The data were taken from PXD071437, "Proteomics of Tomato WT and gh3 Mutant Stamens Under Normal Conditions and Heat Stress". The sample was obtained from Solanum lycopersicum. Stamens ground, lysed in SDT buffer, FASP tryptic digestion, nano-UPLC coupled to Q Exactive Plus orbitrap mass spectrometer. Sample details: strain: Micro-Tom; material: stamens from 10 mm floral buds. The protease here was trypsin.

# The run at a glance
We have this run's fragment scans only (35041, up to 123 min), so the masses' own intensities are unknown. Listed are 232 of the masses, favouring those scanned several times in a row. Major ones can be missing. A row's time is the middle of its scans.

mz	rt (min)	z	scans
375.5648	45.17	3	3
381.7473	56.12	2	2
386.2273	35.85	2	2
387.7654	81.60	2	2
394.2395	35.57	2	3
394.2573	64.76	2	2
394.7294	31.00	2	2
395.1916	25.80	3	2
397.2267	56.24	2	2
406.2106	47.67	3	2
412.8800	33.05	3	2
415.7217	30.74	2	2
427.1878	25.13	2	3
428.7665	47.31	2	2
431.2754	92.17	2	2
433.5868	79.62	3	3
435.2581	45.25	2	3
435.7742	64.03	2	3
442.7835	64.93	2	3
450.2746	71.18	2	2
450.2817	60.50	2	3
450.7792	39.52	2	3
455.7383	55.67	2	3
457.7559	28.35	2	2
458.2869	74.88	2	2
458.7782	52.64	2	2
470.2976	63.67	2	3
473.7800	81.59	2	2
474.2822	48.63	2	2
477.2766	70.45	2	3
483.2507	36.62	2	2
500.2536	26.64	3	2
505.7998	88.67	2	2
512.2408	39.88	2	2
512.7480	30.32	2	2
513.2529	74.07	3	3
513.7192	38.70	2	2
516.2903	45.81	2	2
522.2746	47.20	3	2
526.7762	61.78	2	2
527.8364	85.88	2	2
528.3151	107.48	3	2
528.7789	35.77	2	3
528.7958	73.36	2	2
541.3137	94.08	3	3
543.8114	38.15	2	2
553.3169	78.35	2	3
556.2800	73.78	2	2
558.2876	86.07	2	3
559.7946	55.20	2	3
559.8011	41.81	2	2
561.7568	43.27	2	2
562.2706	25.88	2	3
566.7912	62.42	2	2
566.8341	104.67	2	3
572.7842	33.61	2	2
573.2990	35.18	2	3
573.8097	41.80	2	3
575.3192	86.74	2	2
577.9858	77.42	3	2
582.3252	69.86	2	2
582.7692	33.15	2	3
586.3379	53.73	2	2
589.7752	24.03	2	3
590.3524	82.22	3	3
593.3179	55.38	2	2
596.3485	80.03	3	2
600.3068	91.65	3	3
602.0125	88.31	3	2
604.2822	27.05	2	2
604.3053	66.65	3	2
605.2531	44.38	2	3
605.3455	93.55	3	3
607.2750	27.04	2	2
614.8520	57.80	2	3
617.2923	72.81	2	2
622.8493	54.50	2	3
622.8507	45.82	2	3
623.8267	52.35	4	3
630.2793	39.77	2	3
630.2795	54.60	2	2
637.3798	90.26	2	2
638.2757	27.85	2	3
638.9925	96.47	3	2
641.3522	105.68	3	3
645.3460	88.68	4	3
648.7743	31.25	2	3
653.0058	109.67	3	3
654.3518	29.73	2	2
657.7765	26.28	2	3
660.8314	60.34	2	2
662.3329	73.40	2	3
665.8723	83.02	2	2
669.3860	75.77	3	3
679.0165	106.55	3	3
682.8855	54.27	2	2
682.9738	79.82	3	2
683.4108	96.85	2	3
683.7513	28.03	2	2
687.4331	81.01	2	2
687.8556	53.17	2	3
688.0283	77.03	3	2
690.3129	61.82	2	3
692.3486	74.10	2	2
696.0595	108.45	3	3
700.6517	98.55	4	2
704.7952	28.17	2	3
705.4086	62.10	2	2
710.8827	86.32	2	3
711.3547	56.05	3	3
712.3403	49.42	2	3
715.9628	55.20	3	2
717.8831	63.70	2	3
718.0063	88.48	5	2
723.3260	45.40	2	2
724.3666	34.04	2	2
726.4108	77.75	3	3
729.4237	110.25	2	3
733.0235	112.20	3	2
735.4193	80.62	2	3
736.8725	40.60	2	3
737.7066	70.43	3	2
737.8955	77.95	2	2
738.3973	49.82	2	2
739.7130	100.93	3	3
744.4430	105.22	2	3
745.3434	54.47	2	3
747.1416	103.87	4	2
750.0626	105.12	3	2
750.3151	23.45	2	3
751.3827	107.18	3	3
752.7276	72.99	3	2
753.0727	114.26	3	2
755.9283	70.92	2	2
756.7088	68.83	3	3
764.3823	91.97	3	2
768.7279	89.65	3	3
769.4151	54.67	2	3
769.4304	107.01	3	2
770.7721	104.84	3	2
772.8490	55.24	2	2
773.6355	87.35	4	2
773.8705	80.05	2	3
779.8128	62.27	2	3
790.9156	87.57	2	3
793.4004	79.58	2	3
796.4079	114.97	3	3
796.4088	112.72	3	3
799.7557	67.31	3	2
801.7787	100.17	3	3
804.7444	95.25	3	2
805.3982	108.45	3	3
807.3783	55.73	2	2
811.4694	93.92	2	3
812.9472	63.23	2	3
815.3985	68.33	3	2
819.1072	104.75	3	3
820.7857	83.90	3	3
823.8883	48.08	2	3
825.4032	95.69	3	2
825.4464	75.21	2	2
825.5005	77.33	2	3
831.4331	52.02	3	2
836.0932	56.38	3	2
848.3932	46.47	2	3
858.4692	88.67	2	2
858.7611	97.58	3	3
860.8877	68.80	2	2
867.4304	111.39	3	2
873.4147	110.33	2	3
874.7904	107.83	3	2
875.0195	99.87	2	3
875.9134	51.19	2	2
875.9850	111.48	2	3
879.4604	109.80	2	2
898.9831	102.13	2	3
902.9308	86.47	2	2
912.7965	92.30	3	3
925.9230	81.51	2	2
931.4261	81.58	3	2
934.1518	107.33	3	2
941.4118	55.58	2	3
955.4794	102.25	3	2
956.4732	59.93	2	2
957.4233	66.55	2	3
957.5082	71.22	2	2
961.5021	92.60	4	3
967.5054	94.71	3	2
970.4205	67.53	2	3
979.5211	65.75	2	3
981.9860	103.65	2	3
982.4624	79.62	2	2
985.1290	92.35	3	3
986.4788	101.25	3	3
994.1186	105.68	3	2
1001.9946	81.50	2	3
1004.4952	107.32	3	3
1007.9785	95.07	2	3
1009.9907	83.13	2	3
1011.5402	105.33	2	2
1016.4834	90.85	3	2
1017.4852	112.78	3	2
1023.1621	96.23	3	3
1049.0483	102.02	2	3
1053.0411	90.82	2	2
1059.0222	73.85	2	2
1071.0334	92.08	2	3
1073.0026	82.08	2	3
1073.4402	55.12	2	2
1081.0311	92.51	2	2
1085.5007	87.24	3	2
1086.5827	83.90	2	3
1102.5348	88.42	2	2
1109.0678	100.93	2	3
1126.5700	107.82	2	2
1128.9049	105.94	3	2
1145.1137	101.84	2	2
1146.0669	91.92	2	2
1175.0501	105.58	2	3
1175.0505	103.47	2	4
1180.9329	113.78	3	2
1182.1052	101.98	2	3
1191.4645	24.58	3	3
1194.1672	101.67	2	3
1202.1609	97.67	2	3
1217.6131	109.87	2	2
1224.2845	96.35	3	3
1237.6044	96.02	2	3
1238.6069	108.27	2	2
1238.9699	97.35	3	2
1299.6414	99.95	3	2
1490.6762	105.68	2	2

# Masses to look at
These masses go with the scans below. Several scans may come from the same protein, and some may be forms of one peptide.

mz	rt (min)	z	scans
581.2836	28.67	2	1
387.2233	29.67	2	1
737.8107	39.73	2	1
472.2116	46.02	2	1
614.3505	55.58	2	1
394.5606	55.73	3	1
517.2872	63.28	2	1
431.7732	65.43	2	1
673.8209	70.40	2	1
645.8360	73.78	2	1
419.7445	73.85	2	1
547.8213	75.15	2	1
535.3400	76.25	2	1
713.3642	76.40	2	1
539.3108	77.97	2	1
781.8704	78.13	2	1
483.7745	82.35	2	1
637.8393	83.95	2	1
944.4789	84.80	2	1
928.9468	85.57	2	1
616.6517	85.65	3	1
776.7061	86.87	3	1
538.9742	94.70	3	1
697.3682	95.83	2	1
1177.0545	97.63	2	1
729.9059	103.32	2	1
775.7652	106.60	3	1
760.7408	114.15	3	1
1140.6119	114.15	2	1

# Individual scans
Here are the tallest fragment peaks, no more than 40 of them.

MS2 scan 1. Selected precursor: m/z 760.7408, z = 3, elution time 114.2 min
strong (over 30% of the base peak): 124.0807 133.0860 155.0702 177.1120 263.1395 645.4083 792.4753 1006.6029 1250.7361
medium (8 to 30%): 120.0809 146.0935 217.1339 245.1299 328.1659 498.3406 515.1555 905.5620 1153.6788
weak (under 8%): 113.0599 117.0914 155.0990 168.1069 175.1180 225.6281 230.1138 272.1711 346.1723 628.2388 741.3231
Top hit: EQC(+57.02)DLILASPFTLFFPLLR
Match confidence: 90%
Assignments: {"120.0809": "imm(F)", "175.1180": "y1", "217.1339": "internal-PF-CO", "230.1138": "a2", "245.1299": "internal-PF", "498.3406": "y4", "515.1555": "b4-H2O", "628.2388": "b5-H2O", "645.4083": "y5", "741.3231": "b6-H2O", "792.4753": "y6", "905.5620": "y7", "1006.6029": "y8", "1153.6788": "y9", "1250.7361": "y10"}

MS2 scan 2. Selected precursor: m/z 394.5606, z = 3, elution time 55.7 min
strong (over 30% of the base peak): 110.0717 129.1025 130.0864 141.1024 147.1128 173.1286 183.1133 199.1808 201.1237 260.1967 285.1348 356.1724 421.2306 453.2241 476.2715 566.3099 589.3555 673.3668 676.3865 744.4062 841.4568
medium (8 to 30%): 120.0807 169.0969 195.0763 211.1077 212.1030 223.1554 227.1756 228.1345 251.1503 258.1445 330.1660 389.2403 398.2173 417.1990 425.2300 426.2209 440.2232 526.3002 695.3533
Top hit: ILNPAFHIEK
Match confidence: 90%
Next best: IINPAFHLEK (confidence 10%)
The I/L forms fit the peaks equally well.
Assignments (first sequence): {"110.0717": "imm(H)", "120.0807": "imm(F)", "129.1025": "y1-H2O", "130.0864": "y1-NH3", "147.1128": "y1", "199.1808": "a2", "227.1756": "b2", "258.1445": "y2-H2O", "356.1724": "internal-AFH", "389.2403": "y3", "398.2173": "internal-FHI", "421.2306": "y7++", "453.2241": "internal-PAFH", "526.3002": "y4", "566.3099": "internal-PAFHI", "673.3668": "y5", "695.3533": "internal-PAFHIE", "744.4062": "y6", "841.4568": "y7"}

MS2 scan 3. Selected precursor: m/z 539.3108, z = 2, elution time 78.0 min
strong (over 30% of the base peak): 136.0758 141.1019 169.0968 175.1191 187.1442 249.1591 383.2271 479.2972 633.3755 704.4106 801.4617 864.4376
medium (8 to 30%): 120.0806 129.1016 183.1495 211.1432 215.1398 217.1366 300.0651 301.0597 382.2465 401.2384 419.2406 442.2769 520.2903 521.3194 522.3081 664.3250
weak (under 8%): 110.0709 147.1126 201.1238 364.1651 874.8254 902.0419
Top hit: LYPALTLMR
Match confidence: 99%
Assignments: {"136.0758": "imm(Y)", "141.1019": "internal-PA-CO", "169.0968": "internal-PA", "175.1191": "y1", "187.1442": "internal-LT-CO", "215.1398": "internal-LT", "249.1591": "a2", "383.2271": "internal-PALT", "401.2384": "y7++", "419.2406": "y3", "520.2903": "y4", "633.3755": "y5", "704.4106": "y6", "801.4617": "y7"}

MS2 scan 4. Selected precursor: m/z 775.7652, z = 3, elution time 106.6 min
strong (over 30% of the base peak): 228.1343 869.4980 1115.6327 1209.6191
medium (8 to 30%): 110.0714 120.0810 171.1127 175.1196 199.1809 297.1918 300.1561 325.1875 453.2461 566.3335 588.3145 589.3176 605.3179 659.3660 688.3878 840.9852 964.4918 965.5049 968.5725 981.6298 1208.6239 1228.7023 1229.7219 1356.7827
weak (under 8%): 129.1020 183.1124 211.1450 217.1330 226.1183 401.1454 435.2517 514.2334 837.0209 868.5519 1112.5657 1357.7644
Top hit: LGEMTIPAGVQIFVPIYIAHR
Match confidence: 99%
Assignments: {"110.0714": "imm(H)", "120.0810": "imm(F)", "171.1127": "b2", "175.1196": "y1", "211.1450": "internal-IP", "226.1183": "internal-PAG", "228.1343": "internal-VQ", "300.1561": "b3", "325.1875": "internal-PAGV", "435.2517": "y7++", "453.2461": "internal-PAGVQ", "514.2334": "b5-H2O", "566.3335": "internal-PAGVQI", "659.3660": "y5", "840.9852": "y15++", "869.4980": "y7", "968.5725": "y8", "1115.6327": "y9", "1228.7023": "y10", "1356.7827": "y11"}

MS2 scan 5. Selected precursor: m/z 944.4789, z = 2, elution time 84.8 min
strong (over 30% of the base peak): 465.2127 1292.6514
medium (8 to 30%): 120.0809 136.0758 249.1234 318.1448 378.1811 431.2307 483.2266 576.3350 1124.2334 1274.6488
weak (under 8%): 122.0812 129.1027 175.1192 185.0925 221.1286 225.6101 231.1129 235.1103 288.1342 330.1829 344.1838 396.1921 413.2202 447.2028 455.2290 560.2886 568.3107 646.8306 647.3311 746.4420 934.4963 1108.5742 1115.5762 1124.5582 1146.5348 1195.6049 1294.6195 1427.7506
Top hit: FTFSIPSSSGMGITATGVK
Match confidence: 99%
Assignments: {"120.0809": "imm(F)", "129.1027": "y1-H2O", "185.0925": "internal-PS", "221.1286": "a2", "231.1129": "b2-H2O", "235.1103": "internal-FS", "249.1234": "b2", "378.1811": "b3-H2O", "396.1921": "b3", "455.2290": "a4", "465.2127": "b4-H2O", "483.2266": "b4", "576.3350": "y6", "646.8306": "y14++", "647.3311": "y14++ isotope", "746.4420": "y8", "934.4963": "y10", "1108.5742": "y12", "1195.6049": "y13", "1274.6488": "y14-H2O", "1292.6514": "y14", "1294.6195": "b13-H2O"}

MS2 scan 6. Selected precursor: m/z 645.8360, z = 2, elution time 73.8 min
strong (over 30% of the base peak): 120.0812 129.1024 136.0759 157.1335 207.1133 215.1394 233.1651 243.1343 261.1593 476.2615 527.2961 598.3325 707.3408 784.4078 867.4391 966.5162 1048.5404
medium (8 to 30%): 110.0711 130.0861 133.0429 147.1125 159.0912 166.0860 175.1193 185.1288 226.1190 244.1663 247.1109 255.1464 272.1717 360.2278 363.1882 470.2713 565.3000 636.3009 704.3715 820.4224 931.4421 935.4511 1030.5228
Top hit: LFVM(+15.99)WAGPTPR
Match confidence: 99%
Assignments: {"120.0812": "imm(F)", "159.0912": "imm(W)", "175.1193": "y1", "226.1190": "internal-AGP", "233.1651": "a2", "247.1109": "internal-VM(+15.99)", "255.1464": "y2-NH3", "261.1593": "b2", "272.1717": "y2", "360.2278": "b3", "470.2713": "y4", "527.2961": "y5", "598.3325": "y6", "784.4078": "y7", "931.4421": "y8", "966.5162": "y9-CH4SO", "1030.5228": "y9"}

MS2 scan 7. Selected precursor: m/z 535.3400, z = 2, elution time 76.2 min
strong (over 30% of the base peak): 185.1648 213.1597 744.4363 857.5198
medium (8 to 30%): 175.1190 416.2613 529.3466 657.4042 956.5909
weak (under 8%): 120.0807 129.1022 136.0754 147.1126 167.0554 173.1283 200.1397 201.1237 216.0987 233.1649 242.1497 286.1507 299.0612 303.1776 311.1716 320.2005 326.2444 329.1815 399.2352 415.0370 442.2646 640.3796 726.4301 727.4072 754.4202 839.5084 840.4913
Top hit: LVLSQILQR
Match confidence: 99%
Assignments: {"173.1283": "internal-LS-CO", "175.1190": "y1", "185.1648": "a2", "201.1237": "internal-LS", "213.1597": "b2", "216.0987": "internal-SQ", "242.1497": "internal-QI", "286.1507": "y2-NH3", "303.1776": "y2", "311.1716": "internal-LSQ-H2O", "326.2444": "b3", "329.1815": "internal-LSQ", "399.2352": "y3-NH3", "416.2613": "y3", "442.2646": "internal-LSQI", "529.3466": "y4", "640.3796": "y5-NH3", "657.4042": "y5", "726.4301": "y6-H2O", "727.4072": "y6-NH3", "744.4363": "y6", "839.5084": "y7-H2O", "840.4913": "y7-NH3", "857.5198": "y7", "956.5909": "y8"}

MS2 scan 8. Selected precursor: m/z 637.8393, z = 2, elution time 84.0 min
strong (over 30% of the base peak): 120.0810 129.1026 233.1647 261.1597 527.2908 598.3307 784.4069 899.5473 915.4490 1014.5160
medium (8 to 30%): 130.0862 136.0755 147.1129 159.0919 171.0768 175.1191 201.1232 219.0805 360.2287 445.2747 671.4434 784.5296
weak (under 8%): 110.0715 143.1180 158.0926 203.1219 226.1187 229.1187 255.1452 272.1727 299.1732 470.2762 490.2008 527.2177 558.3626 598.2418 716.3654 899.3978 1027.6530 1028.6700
Relative to scan 6, this peptide measures about 15.99 Da lighter. Recurring here: scan 6's b2, b3, y1, y2, y4, y5, y6 and y7. Moved by the same mass: that scan's y8 to 915.4490, y9 to 1014.5160.
Top hit: LFVMWAGPTPR
Match confidence: 99%
Assignments: {"120.0810": "imm(F)", "158.0926": "y1-NH3", "159.0919": "imm(W)", "175.1191": "y1", "226.1187": "internal-AGP", "233.1647": "a2", "255.1452": "y2-NH3", "261.1597": "b2", "272.1727": "y2", "360.2287": "b3", "470.2762": "y4", "527.2908": "y5", "598.3307": "y6", "784.4069": "y7", "915.4490": "y8", "1014.5160": "y9"}

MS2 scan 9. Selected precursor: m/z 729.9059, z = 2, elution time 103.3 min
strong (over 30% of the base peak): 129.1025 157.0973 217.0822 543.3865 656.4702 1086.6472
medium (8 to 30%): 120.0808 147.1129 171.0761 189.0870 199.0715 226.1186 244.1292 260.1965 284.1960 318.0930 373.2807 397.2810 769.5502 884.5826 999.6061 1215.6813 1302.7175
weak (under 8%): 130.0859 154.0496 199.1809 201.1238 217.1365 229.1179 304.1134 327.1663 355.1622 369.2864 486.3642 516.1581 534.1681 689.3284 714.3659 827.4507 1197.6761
Top hit: GVSESDDILGLLLK
Match confidence: 99%
Assignments: {"129.1025": "a2", "130.0859": "y1-NH3", "147.1129": "y1", "157.0973": "b2", "189.0870": "internal-SE-CO", "199.0715": "internal-SE-H2O", "201.1238": "internal-DI-CO", "217.0822": "internal-SE", "226.1186": "b3-H2O", "229.1179": "internal-DI", "244.1292": "b3", "260.1965": "y2", "284.1960": "internal-ILG", "304.1134": "internal-SES", "318.0930": "internal-SDD", "355.1622": "b4-H2O", "373.2807": "y3", "397.2810": "internal-ILGL", "486.3642": "y4", "543.3865": "y5", "656.4702": "y6", "769.5502": "y7", "884.5826": "y8", "999.6061": "y9", "1086.6472": "y10", "1197.6761": "y11-H2O", "1215.6813": "y11", "1302.7175": "y12"}

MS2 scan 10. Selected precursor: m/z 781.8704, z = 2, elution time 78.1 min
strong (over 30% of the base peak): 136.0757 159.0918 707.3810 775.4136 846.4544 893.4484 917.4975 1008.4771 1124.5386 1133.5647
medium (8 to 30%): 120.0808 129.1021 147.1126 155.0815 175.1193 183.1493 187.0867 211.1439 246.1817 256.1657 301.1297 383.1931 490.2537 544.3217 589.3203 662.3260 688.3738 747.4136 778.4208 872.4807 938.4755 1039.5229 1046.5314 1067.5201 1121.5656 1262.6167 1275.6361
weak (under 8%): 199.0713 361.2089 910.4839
Top hit: GGWESEAASVVEDVK
Match confidence: 99%
Assignments: {"129.1021": "y1-H2O", "147.1126": "y1", "159.0918": "imm(W)", "246.1817": "y2", "301.1297": "b3", "361.2089": "y3", "490.2537": "y4", "589.3203": "y5", "775.4136": "y7", "846.4544": "y8", "917.4975": "y9", "1046.5314": "y10", "1133.5647": "y11", "1262.6167": "y12"}

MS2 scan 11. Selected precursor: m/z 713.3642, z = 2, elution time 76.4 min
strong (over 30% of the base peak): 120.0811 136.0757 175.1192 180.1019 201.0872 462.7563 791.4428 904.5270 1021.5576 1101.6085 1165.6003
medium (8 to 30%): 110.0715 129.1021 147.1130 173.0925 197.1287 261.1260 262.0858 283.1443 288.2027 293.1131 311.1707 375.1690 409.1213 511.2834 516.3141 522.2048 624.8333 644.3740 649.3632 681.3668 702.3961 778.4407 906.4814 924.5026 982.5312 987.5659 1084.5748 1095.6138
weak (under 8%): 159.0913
Top hit: IM(+15.99)NM(+15.99)IFQEVLR
Match confidence: 99%
Assignments: {"120.0811": "imm(F)", "175.1192": "y1", "197.1287": "b2-CH4SO", "261.1260": "b2", "288.2027": "y2", "311.1707": "b3-CH4SO", "375.1690": "b3", "409.1213": "internal-M(+15.99)NM(+15.99)", "516.3141": "y4", "522.2048": "b4", "644.3740": "y5", "681.3668": "precursor-CH4SO++", "791.4428": "y6", "904.5270": "y7", "987.5659": "y8-CH4SO", "1101.6085": "y9-CH4SO", "1165.6003": "y9"}

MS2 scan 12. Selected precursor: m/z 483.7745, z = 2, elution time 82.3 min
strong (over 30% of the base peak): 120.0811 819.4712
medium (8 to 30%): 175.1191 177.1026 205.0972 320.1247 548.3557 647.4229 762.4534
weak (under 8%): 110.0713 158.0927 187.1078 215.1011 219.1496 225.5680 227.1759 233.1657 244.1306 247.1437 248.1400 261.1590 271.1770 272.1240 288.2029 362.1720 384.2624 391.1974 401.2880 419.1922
Top hit: FGDVFLLR
Match confidence: 99%
Assignments: {"120.0811": "imm(F)", "158.0927": "y1-NH3", "175.1191": "y1", "177.1026": "a2", "187.1078": "internal-DV-CO", "205.0972": "b2", "215.1011": "internal-DV", "219.1496": "internal-VF-CO", "227.1759": "internal-LL", "233.1657": "internal-FL-CO", "247.1437": "internal-VF", "261.1590": "internal-FL", "271.1770": "y2-NH3", "272.1240": "internal-GDV", "288.2029": "y2", "320.1247": "b3", "362.1720": "internal-DVF", "384.2624": "y3-NH3", "391.1974": "a4", "401.2880": "y3", "419.1922": "b4", "548.3557": "y4", "647.4229": "y5", "762.4534": "y6", "819.4712": "y7"}

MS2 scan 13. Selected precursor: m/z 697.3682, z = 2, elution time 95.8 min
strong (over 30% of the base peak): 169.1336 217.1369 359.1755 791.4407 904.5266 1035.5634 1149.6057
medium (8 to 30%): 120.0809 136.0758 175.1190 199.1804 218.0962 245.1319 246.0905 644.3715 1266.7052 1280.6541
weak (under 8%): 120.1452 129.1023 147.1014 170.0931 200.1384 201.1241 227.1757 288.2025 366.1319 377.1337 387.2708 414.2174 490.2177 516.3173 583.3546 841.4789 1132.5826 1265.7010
Relative to scan 11, the neutral mass is about 31.99 Da lighter. Recurring here: that scan's y1, y2, y4, y5, y6 and y7. Shifted by that mass: that scan's b4 to 490.2177.
Top hit: IMNMIFQEVLR
Match confidence: 99%
Assignments: {"120.0809": "imm(F)", "175.1190": "y1", "217.1369": "a2", "218.0962": "internal-MN-CO", "245.1319": "b2", "246.0905": "internal-MN", "288.2025": "y2", "359.1755": "b3", "377.1337": "internal-MNM", "387.2708": "y3", "490.2177": "b4", "516.3173": "y4", "644.3715": "y5", "791.4407": "y6", "904.5266": "y7", "1035.5634": "y8", "1132.5826": "y9-NH3", "1149.6057": "y9", "1280.6541": "y10"}

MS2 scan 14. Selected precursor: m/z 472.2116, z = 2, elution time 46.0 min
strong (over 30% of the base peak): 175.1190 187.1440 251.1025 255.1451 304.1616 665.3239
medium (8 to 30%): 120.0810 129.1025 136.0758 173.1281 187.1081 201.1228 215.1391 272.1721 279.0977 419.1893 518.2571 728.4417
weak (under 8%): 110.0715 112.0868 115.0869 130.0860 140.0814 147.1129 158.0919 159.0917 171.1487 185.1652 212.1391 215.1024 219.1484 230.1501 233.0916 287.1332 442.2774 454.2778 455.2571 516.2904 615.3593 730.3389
Top hit: DYFVDER
Match confidence: 99%
Assignments: {"112.0868": "imm(R-NH3)", "120.0810": "imm(F)", "136.0758": "imm(Y)", "158.0919": "y1-NH3", "175.1190": "y1", "187.1081": "internal-VD-CO", "215.1024": "internal-VD", "251.1025": "a2", "279.0977": "b2", "287.1332": "y2-NH3", "304.1616": "y2", "419.1893": "y3", "518.2571": "y4", "665.3239": "y5"}

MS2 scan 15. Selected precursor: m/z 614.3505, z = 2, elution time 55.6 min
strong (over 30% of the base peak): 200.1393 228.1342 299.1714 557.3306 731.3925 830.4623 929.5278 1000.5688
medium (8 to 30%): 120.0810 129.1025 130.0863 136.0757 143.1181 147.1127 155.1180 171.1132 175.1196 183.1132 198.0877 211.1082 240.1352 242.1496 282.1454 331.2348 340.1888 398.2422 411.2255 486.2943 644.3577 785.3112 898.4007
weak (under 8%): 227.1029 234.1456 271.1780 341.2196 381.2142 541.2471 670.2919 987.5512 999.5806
Top hit: NLAVVSSPELAK
Match confidence: 99%
Assignments: {"129.1025": "y1-H2O", "130.0863": "y1-NH3", "143.1181": "internal-AV-CO", "147.1127": "y1", "171.1132": "internal-AV", "200.1393": "a2", "211.1082": "b2-NH3", "227.1029": "internal-PE", "228.1342": "b2", "271.1780": "a3", "282.1454": "b3-NH3", "299.1714": "b3", "331.2348": "y3", "340.1888": "internal-PEL", "381.2142": "b4-NH3", "398.2422": "b4", "411.2255": "internal-PELA", "557.3306": "y5", "644.3577": "y6", "731.3925": "y7", "830.4623": "y8", "929.5278": "y9", "1000.5688": "y10"}

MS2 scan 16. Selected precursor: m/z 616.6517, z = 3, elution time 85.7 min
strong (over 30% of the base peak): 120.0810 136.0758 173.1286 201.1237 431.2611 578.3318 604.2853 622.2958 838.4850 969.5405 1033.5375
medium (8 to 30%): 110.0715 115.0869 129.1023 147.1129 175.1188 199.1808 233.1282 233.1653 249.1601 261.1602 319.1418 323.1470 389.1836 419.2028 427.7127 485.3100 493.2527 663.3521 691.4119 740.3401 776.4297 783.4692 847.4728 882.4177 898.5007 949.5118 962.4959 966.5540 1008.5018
Top hit: EGIHGQPYQFLFGNLK
Match confidence: 90%
Assignments: {"110.0715": "imm(H)", "120.0810": "imm(F)", "129.1023": "y1-H2O", "136.0758": "imm(Y)", "147.1129": "y1", "233.1653": "internal-FL-CO", "261.1602": "internal-FL", "319.1418": "internal-FGN", "323.1470": "internal-HGQ", "389.1836": "internal-QPY", "419.2028": "b4-H2O", "431.2611": "y4", "578.3318": "y5", "604.2853": "b6-H2O", "622.2958": "b6", "691.4119": "y6", "838.4850": "y7", "882.4177": "b8", "949.5118": "y8-NH3", "966.5540": "y8"}

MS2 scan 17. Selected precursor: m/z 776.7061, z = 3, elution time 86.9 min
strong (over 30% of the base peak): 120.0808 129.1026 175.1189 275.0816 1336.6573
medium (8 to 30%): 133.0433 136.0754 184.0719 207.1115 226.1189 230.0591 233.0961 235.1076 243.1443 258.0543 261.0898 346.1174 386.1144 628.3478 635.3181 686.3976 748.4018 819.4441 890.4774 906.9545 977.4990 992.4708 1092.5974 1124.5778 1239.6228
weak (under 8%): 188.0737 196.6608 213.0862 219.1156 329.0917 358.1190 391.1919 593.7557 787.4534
Top hit: C(+57.02)NAGLSFNKPDFSAALMLTDR
Match confidence: 99%
Assignments: {"120.0808": "imm(F)", "133.0433": "a1", "175.1189": "y1", "207.1115": "internal-SF-CO", "213.0862": "internal-PD", "235.1076": "internal-SF", "243.1443": "internal-NK", "258.0543": "b2-NH3", "275.0816": "b2", "329.0917": "b3-NH3", "346.1174": "b3", "386.1144": "b4-NH3", "391.1919": "y3", "635.3181": "y5", "748.4018": "y6", "819.4441": "y7", "890.4774": "y8", "906.9545": "y16++", "977.4990": "y9", "992.4708": "b9", "1124.5778": "y10", "1336.6573": "y12"}

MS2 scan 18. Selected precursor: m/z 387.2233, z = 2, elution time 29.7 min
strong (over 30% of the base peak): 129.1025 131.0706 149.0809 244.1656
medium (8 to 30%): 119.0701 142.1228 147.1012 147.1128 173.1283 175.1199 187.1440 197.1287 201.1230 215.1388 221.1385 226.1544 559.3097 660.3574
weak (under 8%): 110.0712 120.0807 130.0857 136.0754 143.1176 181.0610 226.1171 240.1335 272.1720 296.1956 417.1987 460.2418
Top hit: ITVTDPK
Match confidence: 99%
Assignments: {"129.1025": "y1-H2O", "130.0857": "y1-NH3", "147.1128": "y1", "187.1440": "a2", "197.1287": "b2-H2O", "215.1388": "b2", "226.1544": "y2-H2O", "244.1656": "y2", "296.1956": "b3-H2O", "417.1987": "internal-TVTD", "460.2418": "y4", "559.3097": "y5", "660.3574": "y6"}

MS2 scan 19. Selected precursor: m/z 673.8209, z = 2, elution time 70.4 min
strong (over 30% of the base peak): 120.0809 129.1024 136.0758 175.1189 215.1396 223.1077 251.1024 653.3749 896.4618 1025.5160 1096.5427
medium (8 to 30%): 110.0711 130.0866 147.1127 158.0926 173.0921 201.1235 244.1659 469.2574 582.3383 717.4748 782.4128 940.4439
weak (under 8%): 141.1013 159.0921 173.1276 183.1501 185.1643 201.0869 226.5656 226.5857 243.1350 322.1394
Top hit: SYAENEAIFFR
Match confidence: 99%
Assignments: {"120.0809": "imm(F)", "136.0758": "imm(Y)", "158.0926": "y1-NH3", "173.0921": "internal-AE-CO", "175.1189": "y1", "201.0869": "internal-AE", "223.1077": "a2", "251.1024": "b2", "322.1394": "b3", "469.2574": "y3", "582.3383": "y4", "653.3749": "y5", "782.4128": "y6", "896.4618": "y7", "1096.5427": "y9"}

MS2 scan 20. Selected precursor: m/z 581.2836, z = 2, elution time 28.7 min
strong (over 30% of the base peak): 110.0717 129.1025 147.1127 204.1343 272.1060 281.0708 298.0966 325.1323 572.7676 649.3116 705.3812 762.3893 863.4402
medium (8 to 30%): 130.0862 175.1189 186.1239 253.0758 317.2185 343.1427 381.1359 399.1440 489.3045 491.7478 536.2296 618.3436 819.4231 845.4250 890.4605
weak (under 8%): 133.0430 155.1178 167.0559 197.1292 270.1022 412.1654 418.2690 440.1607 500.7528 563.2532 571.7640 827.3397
Top hit: no confident match

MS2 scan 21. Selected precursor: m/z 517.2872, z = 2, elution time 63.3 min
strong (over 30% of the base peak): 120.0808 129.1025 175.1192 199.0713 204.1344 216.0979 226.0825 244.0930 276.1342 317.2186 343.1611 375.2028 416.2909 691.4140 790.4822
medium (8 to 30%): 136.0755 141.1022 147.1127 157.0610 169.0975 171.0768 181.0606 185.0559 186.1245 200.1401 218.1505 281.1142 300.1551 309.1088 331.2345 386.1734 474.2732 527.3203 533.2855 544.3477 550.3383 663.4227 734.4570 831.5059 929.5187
Top hit: NEVFQVLGK
Match confidence: 99%
Assignments: {"120.0808": "imm(F)", "129.1025": "y1-H2O", "147.1127": "y1", "186.1245": "y2-H2O", "204.1344": "y2", "216.0979": "a2", "226.0825": "b2-H2O", "244.0930": "b2", "276.1342": "internal-FQ", "317.2186": "y3", "343.1611": "b3", "375.2028": "internal-VFQ", "416.2909": "y4", "474.2732": "internal-VFQV", "527.3203": "y5-NH3", "544.3477": "y5", "691.4140": "y6", "790.4822": "y7"}

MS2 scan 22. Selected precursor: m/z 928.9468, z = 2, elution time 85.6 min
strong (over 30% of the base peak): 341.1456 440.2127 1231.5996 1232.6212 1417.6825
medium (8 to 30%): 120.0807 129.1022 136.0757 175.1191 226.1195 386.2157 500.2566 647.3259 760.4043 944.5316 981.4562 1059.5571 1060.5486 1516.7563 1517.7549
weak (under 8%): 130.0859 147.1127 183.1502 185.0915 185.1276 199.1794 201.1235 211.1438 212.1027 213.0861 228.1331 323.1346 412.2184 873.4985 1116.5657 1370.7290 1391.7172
Top hit: DPQVWGDDALIFNPNR
Match confidence: 99%
Assignments: {"120.0807": "imm(F)", "175.1191": "y1", "185.0915": "a2", "185.1276": "internal-AL", "212.1027": "internal-NP", "213.0861": "b2", "226.1195": "internal-PQ", "228.1331": "internal-QV", "323.1346": "b3-H2O", "341.1456": "b3", "386.2157": "y3", "412.2184": "a4", "440.2127": "b4", "500.2566": "y4", "647.3259": "y5", "760.4043": "y6", "873.4985": "y7", "944.5316": "y8", "1059.5571": "y9", "1231.5996": "y11", "1417.6825": "y12", "1516.7563": "y13", "1517.7549": "y13 isotope"}

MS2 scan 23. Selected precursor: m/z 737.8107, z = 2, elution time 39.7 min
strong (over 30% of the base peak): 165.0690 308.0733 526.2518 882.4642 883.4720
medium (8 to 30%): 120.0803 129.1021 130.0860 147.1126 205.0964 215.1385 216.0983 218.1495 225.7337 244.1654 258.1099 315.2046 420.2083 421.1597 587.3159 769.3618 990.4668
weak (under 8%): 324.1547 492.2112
Top hit: M(+15.99)C(+57.02)IGNNFGM(+15.99)AEAK
Match confidence: 90%
Assignments: {"120.0803": "imm(F)", "129.1021": "y1-H2O", "130.0860": "y1-NH3", "147.1126": "y1", "218.1495": "y2", "308.0733": "b2", "421.1597": "b3", "769.3618": "y7", "990.4668": "y10-CH4SO"}

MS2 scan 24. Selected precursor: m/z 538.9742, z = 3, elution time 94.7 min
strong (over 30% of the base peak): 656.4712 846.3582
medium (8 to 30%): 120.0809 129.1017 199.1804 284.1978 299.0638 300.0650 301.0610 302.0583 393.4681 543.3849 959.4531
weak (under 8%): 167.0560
Top hit: RGVSESDDILGLLLK
Match confidence: 60%
Next best: something else (confidence 40%)
Assignments: {"129.1017": "y1-H2O", "284.1978": "internal-ILG", "543.3849": "y5", "656.4712": "y6", "846.3582": "b8", "959.4531": "b9"}

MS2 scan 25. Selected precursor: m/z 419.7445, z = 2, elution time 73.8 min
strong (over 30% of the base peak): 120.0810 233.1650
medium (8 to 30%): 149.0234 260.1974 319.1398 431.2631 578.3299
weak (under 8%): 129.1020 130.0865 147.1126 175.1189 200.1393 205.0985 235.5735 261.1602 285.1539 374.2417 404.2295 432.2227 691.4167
Against scan 16, the neutral mass is about 1009.46 Da lighter. The peaks in common include scan 16's y1, y4, y5 and y6.
Top hit: FLFGNLK
Match confidence: 99%
Assignments: {"120.0810": "imm(F)", "129.1020": "y1-H2O", "130.0865": "y1-NH3", "147.1126": "y1", "205.0985": "internal-FG", "233.1650": "a2", "260.1974": "y2", "261.1602": "b2", "285.1539": "internal-GNL", "319.1398": "internal-FGN", "374.2417": "y3", "431.2631": "y4", "432.2227": "internal-LFGN", "578.3299": "y5", "691.4167": "y6"}

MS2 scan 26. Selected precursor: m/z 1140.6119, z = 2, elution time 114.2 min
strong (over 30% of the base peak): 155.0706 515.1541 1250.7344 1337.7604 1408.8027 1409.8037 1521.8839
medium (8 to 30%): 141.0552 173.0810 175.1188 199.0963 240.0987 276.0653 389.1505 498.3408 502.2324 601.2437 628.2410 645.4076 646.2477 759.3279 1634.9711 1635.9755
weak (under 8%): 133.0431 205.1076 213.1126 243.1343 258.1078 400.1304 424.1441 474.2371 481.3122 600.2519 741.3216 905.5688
Same neutral mass as scan 1, in a different charge state and at about the same time. The peaks in common include scan 1's y1, y4, y5, y7 and y10.
Top hit: EQC(+57.02)DLILASPFTLFFPLLR
Match confidence: 99%
Assignments: {"133.0431": "imm(C(cam))", "175.1188": "y1", "240.0987": "b2-H2O", "258.1078": "b2", "276.0653": "internal-C(+57.02)D", "389.1505": "internal-C(+57.02)DL", "400.1304": "b3-H2O", "481.3122": "y4-NH3", "498.3408": "y4", "502.2324": "internal-C(+57.02)DLI", "515.1541": "b4-H2O", "628.2410": "b5-H2O", "645.4076": "y5", "646.2477": "b5", "741.3216": "b6-H2O", "759.3279": "b6", "905.5688": "y7", "1250.7344": "y10", "1337.7604": "y11", "1408.8027": "y12", "1409.8037": "y12 isotope", "1521.8839": "y13", "1634.9711": "y14", "1635.9755": "y14 isotope"}

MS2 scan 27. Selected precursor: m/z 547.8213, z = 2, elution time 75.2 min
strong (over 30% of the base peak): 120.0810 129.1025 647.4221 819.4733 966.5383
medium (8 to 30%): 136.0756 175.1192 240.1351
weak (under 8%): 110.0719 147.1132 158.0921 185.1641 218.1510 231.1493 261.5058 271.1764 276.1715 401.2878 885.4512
Relative to scan 12, this peptide measures about 128.09 Da heavier. Shared peaks include that scan's y1, y3, y5 and y7.
Top hit: KFGDVFLLR
Match confidence: 99%
Assignments: {"120.0810": "imm(F)", "158.0921": "y1-NH3", "175.1192": "y1", "271.1764": "y2-NH3", "276.1715": "b2", "401.2878": "y3", "647.4221": "y5", "819.4733": "y7", "966.5383": "y8"}

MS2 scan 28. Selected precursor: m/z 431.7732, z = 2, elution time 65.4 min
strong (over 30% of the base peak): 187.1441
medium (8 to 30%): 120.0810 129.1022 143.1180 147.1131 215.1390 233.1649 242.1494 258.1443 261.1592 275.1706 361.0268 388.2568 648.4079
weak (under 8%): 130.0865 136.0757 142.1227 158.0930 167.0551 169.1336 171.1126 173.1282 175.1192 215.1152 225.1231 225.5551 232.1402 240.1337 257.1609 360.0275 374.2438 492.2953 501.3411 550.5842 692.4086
Top hit: TIFILQK
Match confidence: 99%
Assignments: {"120.0810": "imm(F)", "129.1022": "y1-H2O", "130.0865": "y1-NH3", "147.1131": "y1", "187.1441": "a2", "215.1390": "b2", "233.1649": "internal-IF-CO", "242.1494": "internal-LQ", "257.1609": "y2-H2O", "258.1443": "y2-NH3", "261.1592": "internal-IF", "275.1706": "y2", "374.2438": "internal-IFI", "388.2568": "y3", "501.3411": "y4", "648.4079": "y5"}

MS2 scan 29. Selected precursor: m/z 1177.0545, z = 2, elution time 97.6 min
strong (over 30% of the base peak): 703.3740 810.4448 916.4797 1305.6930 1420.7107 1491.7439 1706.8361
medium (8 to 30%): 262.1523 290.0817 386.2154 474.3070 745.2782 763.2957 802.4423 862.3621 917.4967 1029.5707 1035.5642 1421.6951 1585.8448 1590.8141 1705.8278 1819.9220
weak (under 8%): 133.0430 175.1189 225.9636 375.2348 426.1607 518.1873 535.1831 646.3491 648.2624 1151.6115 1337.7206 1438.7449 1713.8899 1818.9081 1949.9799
Top hit: TGSC(+57.02)ELDVADEFLNVGGDVISR
Match confidence: 99%
Assignments: {"133.0430": "imm(C(cam))", "175.1189": "y1", "262.1523": "y2", "290.0817": "internal-C(+57.02)E", "375.2348": "y3", "474.3070": "y4", "535.1831": "b5", "646.3491": "y6", "648.2624": "b6", "703.3740": "y7", "745.2782": "b7-H2O", "763.2957": "b7", "802.4423": "y8", "862.3621": "b8", "916.4797": "y9", "1029.5707": "y10", "1305.6930": "y12", "1420.7107": "y13", "1491.7439": "y14", "1590.8141": "y15", "1705.8278": "y16", "1706.8361": "y16 isotope", "1818.9081": "y17", "1819.9220": "y17 isotope"}
Likely co-fragmented peptide: GIAAQEAGAFTWEIVPVEVPGGR, charge 2, m/z 1177.61; its peaks: y4 386.2154, y8 810.4448, y12 1337.7206, y14 1585.8448, y16 1713.8899

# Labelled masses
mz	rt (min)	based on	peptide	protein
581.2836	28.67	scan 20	no label	-
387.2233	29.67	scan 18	ITVTDPK	Putative cytochrome P450 (Q9M4X2)
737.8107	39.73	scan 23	M(+15.99)C(+57.02)IGNNFGM(+15.99)AEAK	Putative cytochrome P450 (Q9M4X2)
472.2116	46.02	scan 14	DYFVDER	trans-cinnamate 4-monooxygenase (A0A3Q7H181)
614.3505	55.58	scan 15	NLAVVSSPELAK	trans-cinnamate 4-monooxygenase (A0A3Q7H181)
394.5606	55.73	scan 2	ILNPAFHIEK	Putative cytochrome P450 (Q9M4X2)
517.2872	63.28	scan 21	NEVFQVLGK	Putative cytochrome P450 (Q9M4X2)
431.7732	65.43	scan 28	TIFILQK	Putative cytochrome P450 (Q9M4X2)
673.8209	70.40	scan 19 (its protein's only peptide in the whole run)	SYAENEAIFFR	Peroxidase (A0A3Q7GA56) (rests on one peptide)
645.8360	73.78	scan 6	LFVM(+15.99)WAGPTPR	Putative cytochrome P450 (Q9M4X2)
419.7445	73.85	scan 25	FLFGNLK	Putative cytochrome P450 (Q9M4X2)
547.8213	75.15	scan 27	KFGDVFLLR	trans-cinnamate 4-monooxygenase (A0A3Q7H181)
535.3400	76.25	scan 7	LVLSQILQR	Putative cytochrome P450 (Q9M4X2)
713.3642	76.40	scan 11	IM(+15.99)NM(+15.99)IFQEVLR	Putative cytochrome P450 (Q9M4X2)
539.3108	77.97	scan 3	LYPALTLMR	Putative cytochrome P450 (Q9M4X2)
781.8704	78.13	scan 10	GGWESEAASVVEDVK	trans-cinnamate 4-monooxygenase (A0A3Q7H181)
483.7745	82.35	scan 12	FGDVFLLR	trans-cinnamate 4-monooxygenase (A0A3Q7H181)
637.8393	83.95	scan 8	LFVMWAGPTPR	Putative cytochrome P450 (Q9M4X2)
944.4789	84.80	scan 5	FTFSIPSSSGMGITATGVK	Voltage-dependent anion-selective channel protein (A0A3Q7H489)
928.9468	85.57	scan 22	DPQVWGDDALIFNPNR	Putative cytochrome P450 (Q9M4X2)
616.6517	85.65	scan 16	EGIHGQPYQFLFGNLK	Putative cytochrome P450 (Q9M4X2)
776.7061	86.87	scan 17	C(+57.02)NAGLSFNKPDFSAALMLTDR	Voltage-dependent anion-selective channel protein (A0A3Q7H489)
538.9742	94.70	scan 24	RGVSESDDILGLLLK (uncertain)	Putative cytochrome P450 (Q9M4X2), if the peptide is right
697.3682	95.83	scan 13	IMNMIFQEVLR	Putative cytochrome P450 (Q9M4X2)
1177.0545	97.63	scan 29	TGSC(+57.02)ELDVADEFLNVGGDVISR	Putative cytochrome P450 (Q9M4X2)
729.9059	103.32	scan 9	GVSESDDILGLLLK	Putative cytochrome P450 (Q9M4X2)
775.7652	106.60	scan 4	LGEMTIPAGVQIFVPIYIAHR	Putative cytochrome P450 (Q9M4X2)
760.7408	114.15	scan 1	EQC(+57.02)DLILASPFTLFFPLLR	Putative cytochrome P450 (Q9M4X2)
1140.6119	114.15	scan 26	EQC(+57.02)DLILASPFTLFFPLLR	Putative cytochrome P450 (Q9M4X2)

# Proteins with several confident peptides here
- Scans 1, 2, 3, 4, 6, 7, 8, 9, 11, 13, 16, 18, 21, 22, 23, 25, 26, 28 and 29: 16 peptides of Putative cytochrome P450 (Q9M4X2). These scans cover residues 40-55, 92-109, 151-160, 186-207, 219-244, 279-292, 338-346, 359-378, 386-422 and 445-466 of its 498 residues. Scan 24 may belong here too.
- Scans 5 and 17: 2 peptides of Voltage-dependent anion-selective channel protein (LOC101250902, A0A3Q7H489). These scans cover residues 29-47 and 158-178 of its 276 residues.
- Scans 10, 12, 14, 15 and 27: 5 peptides of trans-cinnamate 4-monooxygenase (A0A3Q7H181). These scans cover residues 64-72, 77-88, 148-162 and 255-261 of its 951 residues.